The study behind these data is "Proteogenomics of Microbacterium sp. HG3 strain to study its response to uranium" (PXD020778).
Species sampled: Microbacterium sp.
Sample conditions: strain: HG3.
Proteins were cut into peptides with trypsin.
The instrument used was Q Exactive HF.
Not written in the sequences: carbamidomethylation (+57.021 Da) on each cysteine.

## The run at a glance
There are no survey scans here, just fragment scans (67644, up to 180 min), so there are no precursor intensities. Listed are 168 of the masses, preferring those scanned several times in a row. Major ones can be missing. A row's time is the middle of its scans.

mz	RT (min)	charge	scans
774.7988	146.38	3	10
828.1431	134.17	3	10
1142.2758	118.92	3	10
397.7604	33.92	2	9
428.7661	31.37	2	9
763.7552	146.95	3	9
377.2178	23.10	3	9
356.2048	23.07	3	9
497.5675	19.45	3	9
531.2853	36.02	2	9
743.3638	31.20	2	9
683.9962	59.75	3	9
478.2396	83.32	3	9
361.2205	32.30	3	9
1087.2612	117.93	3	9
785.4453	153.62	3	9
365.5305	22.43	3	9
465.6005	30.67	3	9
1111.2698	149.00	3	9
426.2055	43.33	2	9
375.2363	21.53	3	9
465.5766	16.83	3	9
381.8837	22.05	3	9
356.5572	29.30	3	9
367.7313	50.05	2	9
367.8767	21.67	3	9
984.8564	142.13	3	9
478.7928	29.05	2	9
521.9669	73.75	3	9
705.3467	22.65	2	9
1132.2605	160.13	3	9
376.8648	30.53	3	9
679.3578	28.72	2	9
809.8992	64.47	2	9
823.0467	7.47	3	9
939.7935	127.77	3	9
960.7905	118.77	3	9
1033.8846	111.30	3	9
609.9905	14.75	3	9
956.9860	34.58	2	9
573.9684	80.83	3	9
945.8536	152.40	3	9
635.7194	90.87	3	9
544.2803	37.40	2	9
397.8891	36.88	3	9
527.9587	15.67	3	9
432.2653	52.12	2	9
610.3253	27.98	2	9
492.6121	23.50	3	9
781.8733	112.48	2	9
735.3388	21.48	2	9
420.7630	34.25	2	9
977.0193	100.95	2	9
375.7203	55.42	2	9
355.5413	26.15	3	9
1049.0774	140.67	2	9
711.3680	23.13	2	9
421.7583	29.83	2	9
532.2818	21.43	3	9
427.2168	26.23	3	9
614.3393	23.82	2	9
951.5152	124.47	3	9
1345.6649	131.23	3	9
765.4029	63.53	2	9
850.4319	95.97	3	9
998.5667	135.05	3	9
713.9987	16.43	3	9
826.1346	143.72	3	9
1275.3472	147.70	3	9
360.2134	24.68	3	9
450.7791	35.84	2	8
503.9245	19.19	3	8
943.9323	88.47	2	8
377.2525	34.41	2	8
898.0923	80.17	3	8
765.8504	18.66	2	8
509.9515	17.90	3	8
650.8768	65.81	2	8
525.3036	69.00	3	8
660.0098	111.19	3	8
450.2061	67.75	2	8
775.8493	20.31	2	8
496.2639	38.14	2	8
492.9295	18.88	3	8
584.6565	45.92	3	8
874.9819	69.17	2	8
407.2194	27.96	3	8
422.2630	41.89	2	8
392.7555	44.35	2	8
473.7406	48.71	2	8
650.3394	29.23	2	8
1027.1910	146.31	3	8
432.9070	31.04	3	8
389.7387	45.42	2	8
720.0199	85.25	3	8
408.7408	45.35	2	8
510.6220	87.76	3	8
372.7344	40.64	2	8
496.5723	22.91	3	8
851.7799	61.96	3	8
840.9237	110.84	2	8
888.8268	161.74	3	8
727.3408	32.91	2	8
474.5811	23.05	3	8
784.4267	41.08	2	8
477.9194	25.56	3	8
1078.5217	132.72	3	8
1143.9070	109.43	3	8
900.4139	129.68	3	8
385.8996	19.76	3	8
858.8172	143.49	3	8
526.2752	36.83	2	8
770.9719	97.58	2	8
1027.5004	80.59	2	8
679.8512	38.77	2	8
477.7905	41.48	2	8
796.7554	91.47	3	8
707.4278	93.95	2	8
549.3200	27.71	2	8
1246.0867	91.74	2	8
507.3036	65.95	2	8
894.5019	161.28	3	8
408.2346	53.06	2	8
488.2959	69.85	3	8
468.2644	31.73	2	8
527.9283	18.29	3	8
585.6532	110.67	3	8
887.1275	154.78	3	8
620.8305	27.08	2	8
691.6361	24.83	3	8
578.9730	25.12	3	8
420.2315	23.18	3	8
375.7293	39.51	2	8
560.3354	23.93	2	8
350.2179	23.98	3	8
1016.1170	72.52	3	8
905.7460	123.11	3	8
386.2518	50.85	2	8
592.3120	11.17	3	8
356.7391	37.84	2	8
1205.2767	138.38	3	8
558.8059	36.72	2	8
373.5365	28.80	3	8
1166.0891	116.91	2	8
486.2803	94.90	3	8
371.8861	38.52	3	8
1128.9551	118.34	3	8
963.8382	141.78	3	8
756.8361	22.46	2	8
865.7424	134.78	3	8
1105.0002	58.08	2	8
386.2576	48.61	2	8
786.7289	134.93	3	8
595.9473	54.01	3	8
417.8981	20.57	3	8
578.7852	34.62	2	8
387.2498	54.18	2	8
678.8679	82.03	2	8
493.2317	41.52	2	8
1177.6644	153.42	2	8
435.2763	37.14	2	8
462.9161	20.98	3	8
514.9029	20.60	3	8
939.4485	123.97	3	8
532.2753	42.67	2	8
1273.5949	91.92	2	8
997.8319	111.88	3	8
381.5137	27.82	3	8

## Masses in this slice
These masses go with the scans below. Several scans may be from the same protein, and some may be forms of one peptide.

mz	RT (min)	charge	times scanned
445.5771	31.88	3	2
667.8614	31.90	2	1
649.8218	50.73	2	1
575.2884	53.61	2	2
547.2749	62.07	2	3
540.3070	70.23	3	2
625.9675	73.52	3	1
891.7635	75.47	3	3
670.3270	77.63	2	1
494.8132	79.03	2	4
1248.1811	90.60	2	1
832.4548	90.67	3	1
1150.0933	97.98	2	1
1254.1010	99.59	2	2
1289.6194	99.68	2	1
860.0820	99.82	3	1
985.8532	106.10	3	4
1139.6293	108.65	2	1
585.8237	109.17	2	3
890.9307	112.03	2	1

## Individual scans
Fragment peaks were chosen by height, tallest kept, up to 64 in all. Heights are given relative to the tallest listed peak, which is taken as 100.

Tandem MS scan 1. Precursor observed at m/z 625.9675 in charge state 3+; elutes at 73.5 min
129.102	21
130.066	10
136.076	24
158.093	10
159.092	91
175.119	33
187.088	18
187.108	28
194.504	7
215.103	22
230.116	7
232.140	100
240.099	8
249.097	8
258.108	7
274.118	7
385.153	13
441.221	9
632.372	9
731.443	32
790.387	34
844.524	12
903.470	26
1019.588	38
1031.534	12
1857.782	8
Marked peaks: 175.119 is y1 +R, 441.221 is y3 +HE, 790.387 is y6 +YSV, 903.470 is y7 +L, 1031.534 is y8 +Q, 158.093 is y1-NH3, 385.153 is b3-H2O, 187.108 is int(SV), 215.103 is int(VD), 230.116 is int(EQ-CO), 240.099 is int(EQ-H2O), 258.108 is int(EQ), 274.118 is int(SW), 136.076 is immonium Y, 159.092 is immonium W
What it could be:
  ESWVDVEQLYSVHER [90%]

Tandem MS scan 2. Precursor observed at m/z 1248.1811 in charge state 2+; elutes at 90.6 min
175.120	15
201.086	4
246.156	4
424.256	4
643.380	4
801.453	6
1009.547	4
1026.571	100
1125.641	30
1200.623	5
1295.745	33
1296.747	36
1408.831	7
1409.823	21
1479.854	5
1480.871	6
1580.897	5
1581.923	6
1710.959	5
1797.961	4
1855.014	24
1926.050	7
Marked peaks: 175.120 is y1 +R, 246.156 is y2 +A, 643.380 is y6, 801.453 is y8 +GT, 1026.571 is y10 +PQ, 1125.641 is y11 +V, 1295.745 is y13 +GI, 1408.831 is y14 +L, 1479.854 is y15 +A, 1580.897 is y16 +T, 1200.623 is b13, 1009.547 is y10-NH3, 201.086 is int(AE), 1296.747 is y13 M+1
What it could be:
  AVAESLAGSETALGIVPQGTGNLLAR [90%]

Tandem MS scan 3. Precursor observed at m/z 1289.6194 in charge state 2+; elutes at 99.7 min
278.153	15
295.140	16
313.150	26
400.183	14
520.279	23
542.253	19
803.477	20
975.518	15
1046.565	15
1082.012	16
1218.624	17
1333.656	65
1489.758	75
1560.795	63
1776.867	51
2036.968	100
Marked peaks: 278.153 is y2 +MK, 520.279 is y4 +EL, 803.477 is y7 +LAV, 975.518 is y9 +GD, 1046.565 is y10 +A, 1218.624 is y12 +TA, 1333.656 is y13 +D, 1489.758 is y15 +GV, 1560.795 is y16 +A, 1776.867 is y18 +SE, 2036.968 is y20 +PY, 542.253 is b6, 295.140 is int(PTN-H2O), 313.150 is int(PTN), 400.183 is int(SPTN)
What it could be:
  AASPTNPYSEAGVDTAAGDLAVELMK [90%]

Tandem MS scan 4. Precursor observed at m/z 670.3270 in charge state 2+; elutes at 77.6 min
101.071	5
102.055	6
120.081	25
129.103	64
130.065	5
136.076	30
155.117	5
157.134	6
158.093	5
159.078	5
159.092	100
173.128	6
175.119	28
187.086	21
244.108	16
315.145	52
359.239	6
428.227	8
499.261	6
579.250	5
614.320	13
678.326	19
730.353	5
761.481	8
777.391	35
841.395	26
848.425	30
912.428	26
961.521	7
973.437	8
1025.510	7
Marked peaks: 175.119 is y1 +R, 579.250 is y5, 678.326 is y6 +V, 841.395 is y7 +Y, 912.428 is y8 +A, 1025.510 is y9 +L, 315.145 is b3 +AGW, 428.227 is b4 +L, 499.261 is b5 +A, 158.093 is y1-NH3, 777.391 is y7-CH4SO, 848.425 is y8-CH4SO, 101.071 is a2, 244.108 is int(GW), 102.055 is immonium E, 136.076 is immonium Y, 159.092 is immonium W
What it could be:
  AGWLAYVEAM[Oxidation]GR [99%]

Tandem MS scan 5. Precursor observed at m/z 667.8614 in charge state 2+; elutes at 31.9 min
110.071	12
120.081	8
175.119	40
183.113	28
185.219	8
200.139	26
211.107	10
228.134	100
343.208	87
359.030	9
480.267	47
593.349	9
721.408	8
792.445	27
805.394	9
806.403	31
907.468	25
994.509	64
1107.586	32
Marked peaks: 175.119 is y1 +R, 343.208 is y3 +PA, 480.267 is y4 +H, 593.349 is y5 +L, 721.408 is y6 +Q, 792.445 is y7 +A, 907.468 is y8 +D, 994.509 is y9 +S, 1107.586 is y10 +L, 228.134 is b2 +LN, 211.107 is b2-NH3, 200.139 is a2, 110.071 is immonium H
What it could be:
  LNLSDAQLHPAR [99%]

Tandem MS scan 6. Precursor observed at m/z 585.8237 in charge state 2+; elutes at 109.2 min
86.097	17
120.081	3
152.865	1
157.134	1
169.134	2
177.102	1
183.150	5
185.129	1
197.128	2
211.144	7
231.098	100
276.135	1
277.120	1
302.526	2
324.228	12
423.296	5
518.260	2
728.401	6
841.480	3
Marked peaks: 231.098 is y2 +PD, 185.129 is b2 +LA, 518.260 is b5 +GFE, 728.401 is b7 +PI, 841.480 is b8 +L, 157.134 is a2, 169.134 is int(VP-CO), 183.150 is int(PI-CO), 197.128 is int(VP), 211.144 is int(PI), 276.135 is int(AGF), 277.120 is int(FE), 324.228 is int(PIL), 423.296 is int(PILV), 86.097 is immonium L/I, 120.081 is immonium F
What it could be:
  LAGFEPILVPD [99%]

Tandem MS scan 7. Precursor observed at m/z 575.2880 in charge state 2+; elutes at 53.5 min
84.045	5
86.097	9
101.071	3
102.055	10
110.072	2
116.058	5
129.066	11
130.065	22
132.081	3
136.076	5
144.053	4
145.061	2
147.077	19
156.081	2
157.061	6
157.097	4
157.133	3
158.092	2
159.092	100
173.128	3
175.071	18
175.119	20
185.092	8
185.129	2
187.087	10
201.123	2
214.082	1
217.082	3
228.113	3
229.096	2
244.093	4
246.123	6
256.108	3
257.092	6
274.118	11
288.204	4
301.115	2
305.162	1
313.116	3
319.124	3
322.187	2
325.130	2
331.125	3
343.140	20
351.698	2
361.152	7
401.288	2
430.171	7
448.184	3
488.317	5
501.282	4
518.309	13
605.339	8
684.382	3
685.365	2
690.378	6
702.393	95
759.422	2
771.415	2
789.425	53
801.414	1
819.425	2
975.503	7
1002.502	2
Marked peaks: 175.119 is y1 +R, 322.187 is y2 +F, 518.309 is y4 +PV, 605.339 is y5 +S, 702.393 is y6 +P, 351.698 is y6²⁺, 789.425 is y7 +S, 975.503 is y8 +W, 175.071 is b2 +SS, 361.152 is b3 +W, 448.184 is b4 +S, 158.092 is y1-NH3, 305.162 is y2-NH3, 501.282 is y4-NH3, 684.382 is y6-H2O, 685.365 is y6-NH3, 771.415 is y7-H2O, 157.061 is b2-H2O, 343.140 is b3-H2O, 430.171 is b4-H2O, 147.077 is a2, 157.097 is int(SP-CO), 185.092 is int(SP), 246.123 is int(SW-CO), 256.108 is int(SW-H2O), 274.118 is int(SW), 159.092 is immonium W
What it could be:
  SSWSPSPVFR [99%]

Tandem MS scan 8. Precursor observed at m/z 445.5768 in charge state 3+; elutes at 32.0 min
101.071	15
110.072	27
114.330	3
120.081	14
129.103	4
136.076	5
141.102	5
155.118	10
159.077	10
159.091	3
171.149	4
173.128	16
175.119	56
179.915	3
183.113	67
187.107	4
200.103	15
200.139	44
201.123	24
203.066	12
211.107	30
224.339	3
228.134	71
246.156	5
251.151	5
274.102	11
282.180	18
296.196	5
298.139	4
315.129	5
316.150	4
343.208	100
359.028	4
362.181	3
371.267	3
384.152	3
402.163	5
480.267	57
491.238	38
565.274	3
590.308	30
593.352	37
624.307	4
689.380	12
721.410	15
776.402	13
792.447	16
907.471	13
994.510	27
Same neutral mass as scan 5, at another charge and at about the same time. Recurring here: that scan's y1, y3, y4, y5, y6, y7, y8 and y9.
Marked peaks: 175.119 is y1 +R, 246.156 is y2 +A, 343.208 is y3 +P, 480.267 is y4 +H, 593.352 is y5 +L, 721.410 is y6 +Q, 792.447 is y7 +A, 907.471 is y8 +D, 994.510 is y9 +S, 228.134 is b2 +LN, 211.107 is b2-NH3, 200.139 is a2, 200.103 is int(AQ), 203.066 is int(SD), 251.151 is int(LH), 274.102 is int(SDA), 298.139 is int(LSD-H2O), 315.129 is int(DAQ), 316.150 is int(LSD), 402.163 is int(SDAQ), 101.071 is immonium Q, 110.072 is immonium H
What it could be:
  LNLSDAQLHPAR [99%]
Probable co-eluting peptide: LSVVGAGMR (2+, m/z 445.25): 201.123 is b2, 491.238 is y5, 590.308 is y6, 689.380 is y7, 776.402 is y8

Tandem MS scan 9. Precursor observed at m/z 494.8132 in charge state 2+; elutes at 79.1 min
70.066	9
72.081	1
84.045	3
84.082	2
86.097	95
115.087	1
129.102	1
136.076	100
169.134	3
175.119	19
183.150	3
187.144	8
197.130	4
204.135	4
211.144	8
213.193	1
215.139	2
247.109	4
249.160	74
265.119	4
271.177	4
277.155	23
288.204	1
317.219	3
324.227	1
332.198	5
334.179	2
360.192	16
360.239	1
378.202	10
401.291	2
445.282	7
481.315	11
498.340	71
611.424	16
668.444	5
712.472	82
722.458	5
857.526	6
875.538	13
Marked peaks: 175.119 is y1 +R, 288.204 is y2 +L, 401.291 is y3 +L, 498.340 is y4 +P, 611.424 is y5 +L, 712.472 is y6 +T, 875.538 is y7 +Y, 277.155 is b2 +LY, 378.202 is b3 +T, 271.177 is y2-NH3, 481.315 is y4-NH3, 857.526 is y7-H2O, 360.192 is b3-H2O, 249.160 is a2, 183.150 is int(LP-CO), 187.144 is int(TL-CO), 197.130 is int(TL-H2O), 211.144 is int(LP), 215.139 is int(TL), 247.109 is int(YT-H2O), 265.119 is int(YT), 324.227 is int(LPL), 70.066 is immonium P, 86.097 is immonium L/I, 136.076 is immonium Y
What it could be:
  LYTLPLLR [99%]

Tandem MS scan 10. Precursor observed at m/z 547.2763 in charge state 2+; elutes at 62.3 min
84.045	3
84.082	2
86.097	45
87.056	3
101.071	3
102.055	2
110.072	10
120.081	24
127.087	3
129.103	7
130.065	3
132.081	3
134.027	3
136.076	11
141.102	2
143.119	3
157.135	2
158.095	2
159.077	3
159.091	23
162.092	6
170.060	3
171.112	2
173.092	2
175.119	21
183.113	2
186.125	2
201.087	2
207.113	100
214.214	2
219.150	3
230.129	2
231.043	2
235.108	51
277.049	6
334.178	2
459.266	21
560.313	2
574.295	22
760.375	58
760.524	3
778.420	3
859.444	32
Marked peaks: 175.119 is y1 +R, 459.266 is y4 +NGI, 574.295 is y5 +D, 760.375 is y6 +W, 859.444 is y7 +V, 235.108 is b2 +SF, 334.178 is b3 +V, 158.095 is y1-NH3, 207.113 is a2, 143.119 is int(GI-CO), 171.112 is int(GI), 86.097 is immonium L/I, 87.056 is immonium N, 120.081 is immonium F, 159.091 is immonium W
What it could be:
  SFVWDNGIR [99%]

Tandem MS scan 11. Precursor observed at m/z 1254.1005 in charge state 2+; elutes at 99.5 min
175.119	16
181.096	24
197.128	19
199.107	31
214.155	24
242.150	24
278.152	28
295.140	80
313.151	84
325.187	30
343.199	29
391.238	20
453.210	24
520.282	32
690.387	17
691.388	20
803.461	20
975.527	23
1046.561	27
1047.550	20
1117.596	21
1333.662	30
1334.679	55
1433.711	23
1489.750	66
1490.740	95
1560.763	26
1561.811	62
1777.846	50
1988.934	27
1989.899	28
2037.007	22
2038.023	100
Relative to scan 3, the neutral mass is about 71.04 Da lighter. The peaks in common include scan 3's y4, y7, y9, y10, y13, y15, y16 and y20.
Marked peaks: 278.152 is y2 +MK, 391.238 is y3 +L, 520.282 is y4 +E, 690.387 is y6 +AV, 803.461 is y7 +L, 975.527 is y9 +GD, 1046.561 is y10 +A, 1117.596 is y11 +A, 1333.662 is y13 +DT, 1489.750 is y15 +GV, 1560.763 is y16 +A, 2037.007 is y20, 453.210 is b5-H2O, 295.140 is int(PTN-H2O), 313.151 is int(PTN)
What it could be:
  ASPTNPYSEAGVDTAAGDLAVELMK [99%]

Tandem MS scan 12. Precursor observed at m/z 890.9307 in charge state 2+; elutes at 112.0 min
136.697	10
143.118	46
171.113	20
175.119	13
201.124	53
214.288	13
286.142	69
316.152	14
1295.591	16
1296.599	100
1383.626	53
Marked peaks: 175.119 is y1 +R, 1295.591 is y11, 171.113 is b2 +AV, 286.142 is b3 +D, 143.118 is a2, 201.124 is int(IS), 316.152 is int(DIS)
What it could be:
  AVDISPFGEFGGWGWR [90%]

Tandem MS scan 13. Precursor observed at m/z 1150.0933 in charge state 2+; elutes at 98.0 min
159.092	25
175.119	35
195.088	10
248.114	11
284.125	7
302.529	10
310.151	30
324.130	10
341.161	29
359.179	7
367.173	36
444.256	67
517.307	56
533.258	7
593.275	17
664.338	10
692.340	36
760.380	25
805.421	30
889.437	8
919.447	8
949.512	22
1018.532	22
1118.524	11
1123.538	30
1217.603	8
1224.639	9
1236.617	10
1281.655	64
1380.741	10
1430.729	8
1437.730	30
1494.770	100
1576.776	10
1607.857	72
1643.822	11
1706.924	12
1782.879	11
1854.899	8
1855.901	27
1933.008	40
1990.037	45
Marked peaks: 175.119 is y1 +R, 517.307 is y5, 949.512 is y9, 1224.639 is y12 +GFA, 1281.655 is y13 +G, 1380.741 is y14 +V, 1494.770 is y16 +GG, 1607.857 is y17 +L, 1706.924 is y18 +V, 1933.008 is y20 +PE, 1990.037 is y21 +G, 310.151 is b3 +ATH, 367.173 is b4 +G, 593.275 is b6 +PE, 692.340 is b7 +V, 805.421 is b8 +L, 1018.532 is b11 +GGV, 1782.879 is b19, 664.338 is a7, 195.088 is int(HG), 284.125 is int(GPE)
What it could be:
  ATHGPEVLGGVGGFAGLFDASALR [99%]

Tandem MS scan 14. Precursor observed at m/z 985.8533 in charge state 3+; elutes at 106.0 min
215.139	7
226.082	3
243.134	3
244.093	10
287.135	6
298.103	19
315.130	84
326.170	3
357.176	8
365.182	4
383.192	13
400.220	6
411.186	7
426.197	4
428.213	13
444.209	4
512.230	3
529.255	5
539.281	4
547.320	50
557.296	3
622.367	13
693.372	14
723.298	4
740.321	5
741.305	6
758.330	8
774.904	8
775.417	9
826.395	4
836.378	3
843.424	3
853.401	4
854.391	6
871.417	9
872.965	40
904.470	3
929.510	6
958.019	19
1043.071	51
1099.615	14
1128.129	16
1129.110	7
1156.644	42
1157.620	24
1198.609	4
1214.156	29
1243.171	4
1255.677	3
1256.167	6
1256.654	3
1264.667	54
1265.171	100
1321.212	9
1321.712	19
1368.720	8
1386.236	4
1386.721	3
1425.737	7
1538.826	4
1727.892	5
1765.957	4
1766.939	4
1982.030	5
Marked peaks: 547.320 is y5, 904.470 is y8 +ELD, 693.372 is y12²⁺, 774.904 is y13²⁺ +Y, 872.965 is y15²⁺ +PV, 929.510 is y16²⁺ +L, 958.019 is y17²⁺ +G, 1043.071 is y19²⁺ +LG, 1099.615 is y20²⁺ +L, 1128.129 is y21²⁺ +G, 1156.644 is y22²⁺ +G, 1214.156 is y23²⁺ +D, 1264.667 is y24²⁺ +T, 1321.212 is y25²⁺ +I, 315.130 is b3 +ANE, 428.213 is b4 +I, 529.255 is b5 +T, 758.330 is b8 +DGG, 871.417 is b9 +L, 1766.939 is b18, 1368.720 is y12-NH3, 1727.892 is y15-NH3, 1255.677 is y24-H2O²⁺, 1256.167 is y24-NH3²⁺, 298.103 is b3-NH3, 411.186 is b4-NH3, 512.230 is b5-NH3, 740.321 is b8-H2O, 741.305 is b8-NH3, 853.401 is b9-H2O, 854.391 is b9-NH3, 287.135 is a3, 400.220 is a4, 843.424 is a9, 215.139 is int(IT), 226.082 is int(NE-H2O), 243.134 is int(EI), 244.093 is int(NE), 357.176 is int(NEI), 1265.171 is y24²⁺ M+1, 1321.712 is y25²⁺ M+1
What it could be:
  ANEITDGGLLGGLPVYPVREELDSALTR [99%]

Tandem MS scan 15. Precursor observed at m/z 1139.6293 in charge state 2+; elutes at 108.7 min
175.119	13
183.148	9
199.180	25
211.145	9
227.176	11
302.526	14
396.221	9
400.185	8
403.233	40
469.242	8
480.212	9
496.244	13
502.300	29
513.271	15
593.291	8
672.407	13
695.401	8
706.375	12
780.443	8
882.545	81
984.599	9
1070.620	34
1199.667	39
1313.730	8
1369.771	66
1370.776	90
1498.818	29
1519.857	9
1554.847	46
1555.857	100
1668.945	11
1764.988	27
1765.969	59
Marked peaks: none
What it could be: unknown

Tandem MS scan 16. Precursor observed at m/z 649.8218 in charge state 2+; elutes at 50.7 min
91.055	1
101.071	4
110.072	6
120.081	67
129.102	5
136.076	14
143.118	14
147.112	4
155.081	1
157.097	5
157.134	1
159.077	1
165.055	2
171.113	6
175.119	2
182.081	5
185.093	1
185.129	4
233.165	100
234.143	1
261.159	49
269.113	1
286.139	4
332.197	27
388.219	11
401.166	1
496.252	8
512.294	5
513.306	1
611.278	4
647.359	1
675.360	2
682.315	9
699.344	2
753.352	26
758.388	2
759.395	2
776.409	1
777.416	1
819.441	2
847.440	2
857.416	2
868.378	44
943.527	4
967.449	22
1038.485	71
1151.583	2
Marked peaks: 182.081 is y1 +Y, 269.113 is y2 +S, 496.252 is y4 +RA, 611.278 is y5 +D, 682.315 is y6 +A, 753.352 is y7 +A, 868.378 is y8 +D, 967.449 is y9 +V, 1038.485 is y10 +A, 261.159 is b2 +FI, 332.197 is b3 +A, 233.165 is a2, 143.118 is int(AV-CO), 157.134 is int(IA-CO), 159.077 is int(AS), 171.113 is int(AV), 185.129 is int(IA), 286.139 is int(AVD), 120.081 is immonium F, 136.076 is immonium Y
What it could be:
  FIAVDAADRASY [99%]

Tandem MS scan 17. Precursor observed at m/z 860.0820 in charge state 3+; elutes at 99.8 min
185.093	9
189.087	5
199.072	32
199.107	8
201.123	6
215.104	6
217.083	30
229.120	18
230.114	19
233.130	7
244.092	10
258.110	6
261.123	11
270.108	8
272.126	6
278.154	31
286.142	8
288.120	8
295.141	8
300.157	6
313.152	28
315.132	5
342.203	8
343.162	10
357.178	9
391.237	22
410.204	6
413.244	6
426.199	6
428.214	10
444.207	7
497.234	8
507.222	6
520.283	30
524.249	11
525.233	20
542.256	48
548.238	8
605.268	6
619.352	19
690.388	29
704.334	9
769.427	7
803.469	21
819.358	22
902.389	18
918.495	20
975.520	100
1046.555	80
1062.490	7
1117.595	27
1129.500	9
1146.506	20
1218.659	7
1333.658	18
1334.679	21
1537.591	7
The same neutral mass as scan 3, in a different charge state and at about the same time. The peaks in common include that scan's b6, y2, y4, y7, y9, y10 and y13.
Marked peaks: 278.154 is y2 +MK, 391.237 is y3 +L, 520.283 is y4 +E, 619.352 is y5 +V, 690.388 is y6 +A, 803.469 is y7 +L, 918.495 is y8 +D, 975.520 is y9 +G, 1046.555 is y10 +A, 1117.595 is y11 +A, 1218.659 is y12 +T, 1333.658 is y13 +D, 230.114 is b3 +AAS, 428.214 is b5 +PT, 542.256 is b6 +N, 1146.506 is b12, 261.123 is y2-NH3, 410.204 is b5-H2O, 524.249 is b6-H2O, 525.233 is b6-NH3, 1129.500 is b12-NH3, 185.093 is int(SP), 189.087 is int(SE-CO), 199.072 is int(SE-H2O), 199.107 is int(PT), 201.123 is int(DL-CO), 215.104 is int(VD), 217.083 is int(SE), 229.120 is int(DL), 244.092 is int(AGD), 258.110 is int(EAG), 270.108 is int(SEA-H2O), 272.126 is int(GVD), 286.142 is int(SPT), 288.120 is int(SEA), 295.141 is int(PTN-H2O), 300.157 is int(DLA), 313.152 is int(PTN), 315.132 is int(AAGD), 342.203 is int(VEL), 343.162 is int(AGVD), 357.178 is int(ASPT), 548.238 is int(PYSEA)
What it could be:
  AASPTNPYSEAGVDTAAGDLAVELMK [99%]

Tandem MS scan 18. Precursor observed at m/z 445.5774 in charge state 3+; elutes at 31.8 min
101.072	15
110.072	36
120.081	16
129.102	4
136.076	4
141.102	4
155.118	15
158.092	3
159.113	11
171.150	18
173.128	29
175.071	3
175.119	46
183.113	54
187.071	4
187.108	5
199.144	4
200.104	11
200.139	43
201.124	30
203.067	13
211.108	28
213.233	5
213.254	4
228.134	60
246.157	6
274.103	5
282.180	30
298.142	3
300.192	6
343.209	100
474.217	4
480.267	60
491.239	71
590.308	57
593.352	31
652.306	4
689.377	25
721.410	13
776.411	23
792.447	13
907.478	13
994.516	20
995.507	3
The same precursor as scan 8 and at about the same time. Recurring here: that scan's y1, y2, y3, y4, y5, y6, y7 and y8.
Marked peaks: 175.119 is y1 +R, 246.157 is y2 +A, 343.209 is y3 +P, 480.267 is y4 +H, 593.352 is y5 +L, 721.410 is y6 +Q, 792.447 is y7 +A, 907.478 is y8 +D, 228.134 is b2 +LN, 158.092 is y1-NH3, 211.108 is b2-NH3, 200.139 is a2, 175.071 is int(SD-CO), 187.071 is int(DA), 200.104 is int(AQ), 203.067 is int(SD), 274.103 is int(SDA), 101.072 is immonium Q, 110.072 is immonium H
What it could be:
  LNLSDAQLHPAR [99%]
Probable co-eluting peptide: LSVVGAGMR (2+, m/z 445.25): 201.124 is b2, 300.192 is b3, 491.239 is y5, 590.308 is y6, 689.377 is y7, 776.411 is y8

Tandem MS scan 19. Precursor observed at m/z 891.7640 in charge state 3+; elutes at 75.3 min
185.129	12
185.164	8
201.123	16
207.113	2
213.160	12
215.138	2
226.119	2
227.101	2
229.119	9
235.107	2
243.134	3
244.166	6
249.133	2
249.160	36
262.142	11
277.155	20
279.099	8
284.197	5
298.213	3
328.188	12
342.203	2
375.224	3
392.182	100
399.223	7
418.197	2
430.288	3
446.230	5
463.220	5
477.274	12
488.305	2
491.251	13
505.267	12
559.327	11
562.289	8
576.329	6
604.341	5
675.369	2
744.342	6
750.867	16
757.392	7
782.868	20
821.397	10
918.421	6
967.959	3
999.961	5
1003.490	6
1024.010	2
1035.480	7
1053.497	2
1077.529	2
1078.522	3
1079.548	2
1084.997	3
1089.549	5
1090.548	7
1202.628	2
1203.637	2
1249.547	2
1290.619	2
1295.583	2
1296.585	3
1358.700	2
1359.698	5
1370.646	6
Marked peaks: 430.288 is y3 +VRR, 559.327 is y4 +E, 821.397 is y6 +M[Oxidation]D, 782.868 is y13²⁺, 918.421 is y16²⁺ +GVD, 999.961 is y17²⁺ +Y, 1035.480 is y18²⁺ +A, 1084.997 is y19²⁺ +V, 277.155 is b2 +LY, 392.182 is b3 +D, 505.267 is b4 +I, 604.341 is b5 +V, 675.369 is b6 +A, 757.392 is y6-CH4SO, 750.867 is y13-CH4SO²⁺, 967.959 is y17-CH4SO²⁺, 249.160 is a2, 477.274 is a4, 185.164 is int(IV-CO), 201.123 is int(DI-CO), 207.113 is int(AY-CO), 213.160 is int(IV), 215.138 is int(TI), 227.101 is int(PE), 229.119 is int(DI), 235.107 is int(AY), 279.099 is int(YD), 284.197 is int(IVA), 328.188 is int(DIV), 399.223 is int(DIVA), 491.251 is int(YDIV)
What it could be:
  LYDIVAYGVDPETSTIDM[Oxidation]DEVRR [90%]
Probable co-eluting peptide: ALIEQAHNEAYEVISENRDILDK (3+, m/z 890.78): 185.129 is b2, 262.142 is y2, 298.213 is b3, 375.224 is y3, 488.305 is y4, 1077.529 is b10, 1089.549 is y9

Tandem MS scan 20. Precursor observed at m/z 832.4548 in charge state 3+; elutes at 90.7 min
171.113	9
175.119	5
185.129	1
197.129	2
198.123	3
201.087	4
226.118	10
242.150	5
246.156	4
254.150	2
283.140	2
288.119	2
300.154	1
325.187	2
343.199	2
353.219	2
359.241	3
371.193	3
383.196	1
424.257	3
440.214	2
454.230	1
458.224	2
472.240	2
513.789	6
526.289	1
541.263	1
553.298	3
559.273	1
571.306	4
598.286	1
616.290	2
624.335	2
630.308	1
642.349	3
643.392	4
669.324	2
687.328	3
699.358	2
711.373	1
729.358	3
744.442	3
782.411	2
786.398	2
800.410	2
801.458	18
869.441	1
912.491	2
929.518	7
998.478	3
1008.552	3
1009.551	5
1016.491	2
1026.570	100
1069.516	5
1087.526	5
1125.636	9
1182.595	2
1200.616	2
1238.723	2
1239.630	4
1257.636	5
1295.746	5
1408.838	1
Same neutral mass as scan 2, in a different charge state and at about the same time. Shared peaks include scan 2's y1, y2, y6, y8, y10, y11, y13 and y14.
Marked peaks: 175.119 is y1 +R, 246.156 is y2 +A, 359.241 is y3 +L, 643.392 is y6 +GNL, 744.442 is y7 +T, 801.458 is y8 +G, 929.518 is y9 +Q, 1026.570 is y10 +P, 513.789 is y10²⁺, 1125.636 is y11 +V, 1238.723 is y12 +I, 1295.746 is y13 +G, 1408.838 is y14 +L, 171.113 is b2 +AV, 242.150 is b3 +A, 371.193 is b4 +E, 458.224 is b5 +S, 571.306 is b6 +L, 642.349 is b7 +A, 786.398 is b9 +GS, 1016.491 is b11 +ET, 1087.526 is b12 +A, 1200.616 is b13 +L, 1257.636 is b14 +G, 912.491 is y9-NH3, 1008.552 is y10-H2O, 1009.551 is y10-NH3, 440.214 is b5-H2O, 553.298 is b6-H2O, 624.335 is b7-H2O, 998.478 is b11-H2O, 1069.516 is b12-H2O, 1182.595 is b13-H2O, 1239.630 is b14-H2O, 343.199 is a4, 185.129 is int(LA), 197.129 is int(VP), 198.123 is int(PQ-CO), 201.087 is int(AE), 226.118 is int(PQ), 283.140 is int(PQG), 288.119 is int(AES), 300.154 is int(VAE), 325.187 is int(VPQ)
What it could be:
  AVAESLAGSETALGIVPQGTGNLLAR [99%]

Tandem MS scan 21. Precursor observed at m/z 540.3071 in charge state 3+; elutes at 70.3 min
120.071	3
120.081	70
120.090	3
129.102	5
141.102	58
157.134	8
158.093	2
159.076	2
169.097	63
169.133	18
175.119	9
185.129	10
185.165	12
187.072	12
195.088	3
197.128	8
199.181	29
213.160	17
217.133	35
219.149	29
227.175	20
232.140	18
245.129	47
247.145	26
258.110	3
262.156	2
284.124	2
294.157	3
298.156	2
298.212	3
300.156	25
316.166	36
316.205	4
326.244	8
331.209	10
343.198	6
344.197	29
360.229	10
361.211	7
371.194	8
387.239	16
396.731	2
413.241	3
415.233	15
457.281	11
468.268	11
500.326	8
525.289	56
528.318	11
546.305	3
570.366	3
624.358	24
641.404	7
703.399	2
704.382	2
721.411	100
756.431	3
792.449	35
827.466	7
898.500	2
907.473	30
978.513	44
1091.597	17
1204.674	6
Marked peaks: 175.119 is y1 +R, 232.140 is y2 +G, 331.209 is y3 +V, 468.268 is y4 +H, 525.289 is y5 +G, 624.358 is y6 +V, 721.411 is y7 +P, 361.211 is y7²⁺, 792.449 is y8 +A, 396.731 is y8²⁺, 907.473 is y9 +D, 978.513 is y10 +A, 1091.597 is y11 +L, 546.305 is y11²⁺, 1204.674 is y12 +L, 169.097 is b2 +AP, 316.166 is b3 +F, 415.233 is b4 +V, 528.318 is b5 +L, 641.404 is b6 +L, 827.466 is b8 +AD, 898.500 is b9 +A, 158.093 is y1-NH3, 704.382 is y7-NH3, 298.156 is b3-H2O, 141.102 is a2, 387.239 is a4, 500.326 is a5, 157.134 is int(LA-CO), 159.076 is int(AD-CO), 169.133 is int(PV-CO), 185.129 is int(LA), 185.165 is int(VL-CO), 187.072 is int(AD), 195.088 is int(GH), 197.128 is int(PV), 199.181 is int(LL-CO), 213.160 is int(VL), 217.133 is int(PF-CO), 219.149 is int(FV-CO), 227.175 is int(LL), 245.129 is int(PF), 247.145 is int(FV), 258.110 is int(ADA), 284.124 is int(DAP), 294.157 is int(VGH), 298.212 is int(LLA), 300.156 is int(LAD), 326.244 is int(VLL), 344.197 is int(PFV), 360.229 is int(FVL), 371.194 is int(LADA), 413.241 is int(LLAD), 457.281 is int(PFVL), 570.366 is int(PFVLL), 120.081 is immonium F
What it could be:
  APFVLLADAPVGHVGR [99%]

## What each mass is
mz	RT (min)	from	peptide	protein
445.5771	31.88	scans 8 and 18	LNLSDAQLHPAR	-
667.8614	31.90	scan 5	LNLSDAQLHPAR	-
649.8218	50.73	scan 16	FIAVDAADRASY	-
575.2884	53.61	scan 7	SSWSPSPVFR	purM
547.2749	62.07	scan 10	SFVWDNGIR	Sphingosine kinase (A0A4Y4B5I1)
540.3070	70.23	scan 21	APFVLLADAPVGHVGR	-
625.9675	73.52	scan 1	ESWVDVEQLYSVHER	-
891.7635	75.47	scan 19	LYDIVAYGVDPETSTIDM[Oxidation]DEVRR	-
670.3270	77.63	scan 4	AGWLAYVEAM[Oxidation]GR	Sphingosine kinase (A0A4Y4B5I1)
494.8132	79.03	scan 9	LYTLPLLR	purM
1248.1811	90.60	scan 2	AVAESLAGSETALGIVPQGTGNLLAR	Sphingosine kinase (A0A4Y4B5I1)
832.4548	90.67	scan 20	AVAESLAGSETALGIVPQGTGNLLAR	Sphingosine kinase (A0A4Y4B5I1)
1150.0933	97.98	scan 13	ATHGPEVLGGVGGFAGLFDASALR	purM
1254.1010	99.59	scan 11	ASPTNPYSEAGVDTAAGDLAVELMK	purM
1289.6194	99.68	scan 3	AASPTNPYSEAGVDTAAGDLAVELMK	purM
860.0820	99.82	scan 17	AASPTNPYSEAGVDTAAGDLAVELMK	purM
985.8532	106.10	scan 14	ANEITDGGLLGGLPVYPVREELDSALTR	-
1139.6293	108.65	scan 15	unassigned	-
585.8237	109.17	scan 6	LAGFEPILVPD	-
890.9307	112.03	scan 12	AVDISPFGEFGGWGWR	-

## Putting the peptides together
- Scans 2, 4, 10 and 20: 3 peptides of Sphingosine kinase (MLI01_19900, A0A4Y4B5I1, Microbacterium maritypicum). These scans cover residues 77-102, 164-175 and 246-254 of its 312 residues.
- Scans 3, 7, 9, 11, 13 and 17: 5 peptides of Phosphoribosylformylglycinamidine cyclo-ligase (purM, A0ACD4B6V3, Microbacterium maritypicum). These scans cover residues 2-27, 32-55, 231-238 and 282-291 of its 376 residues.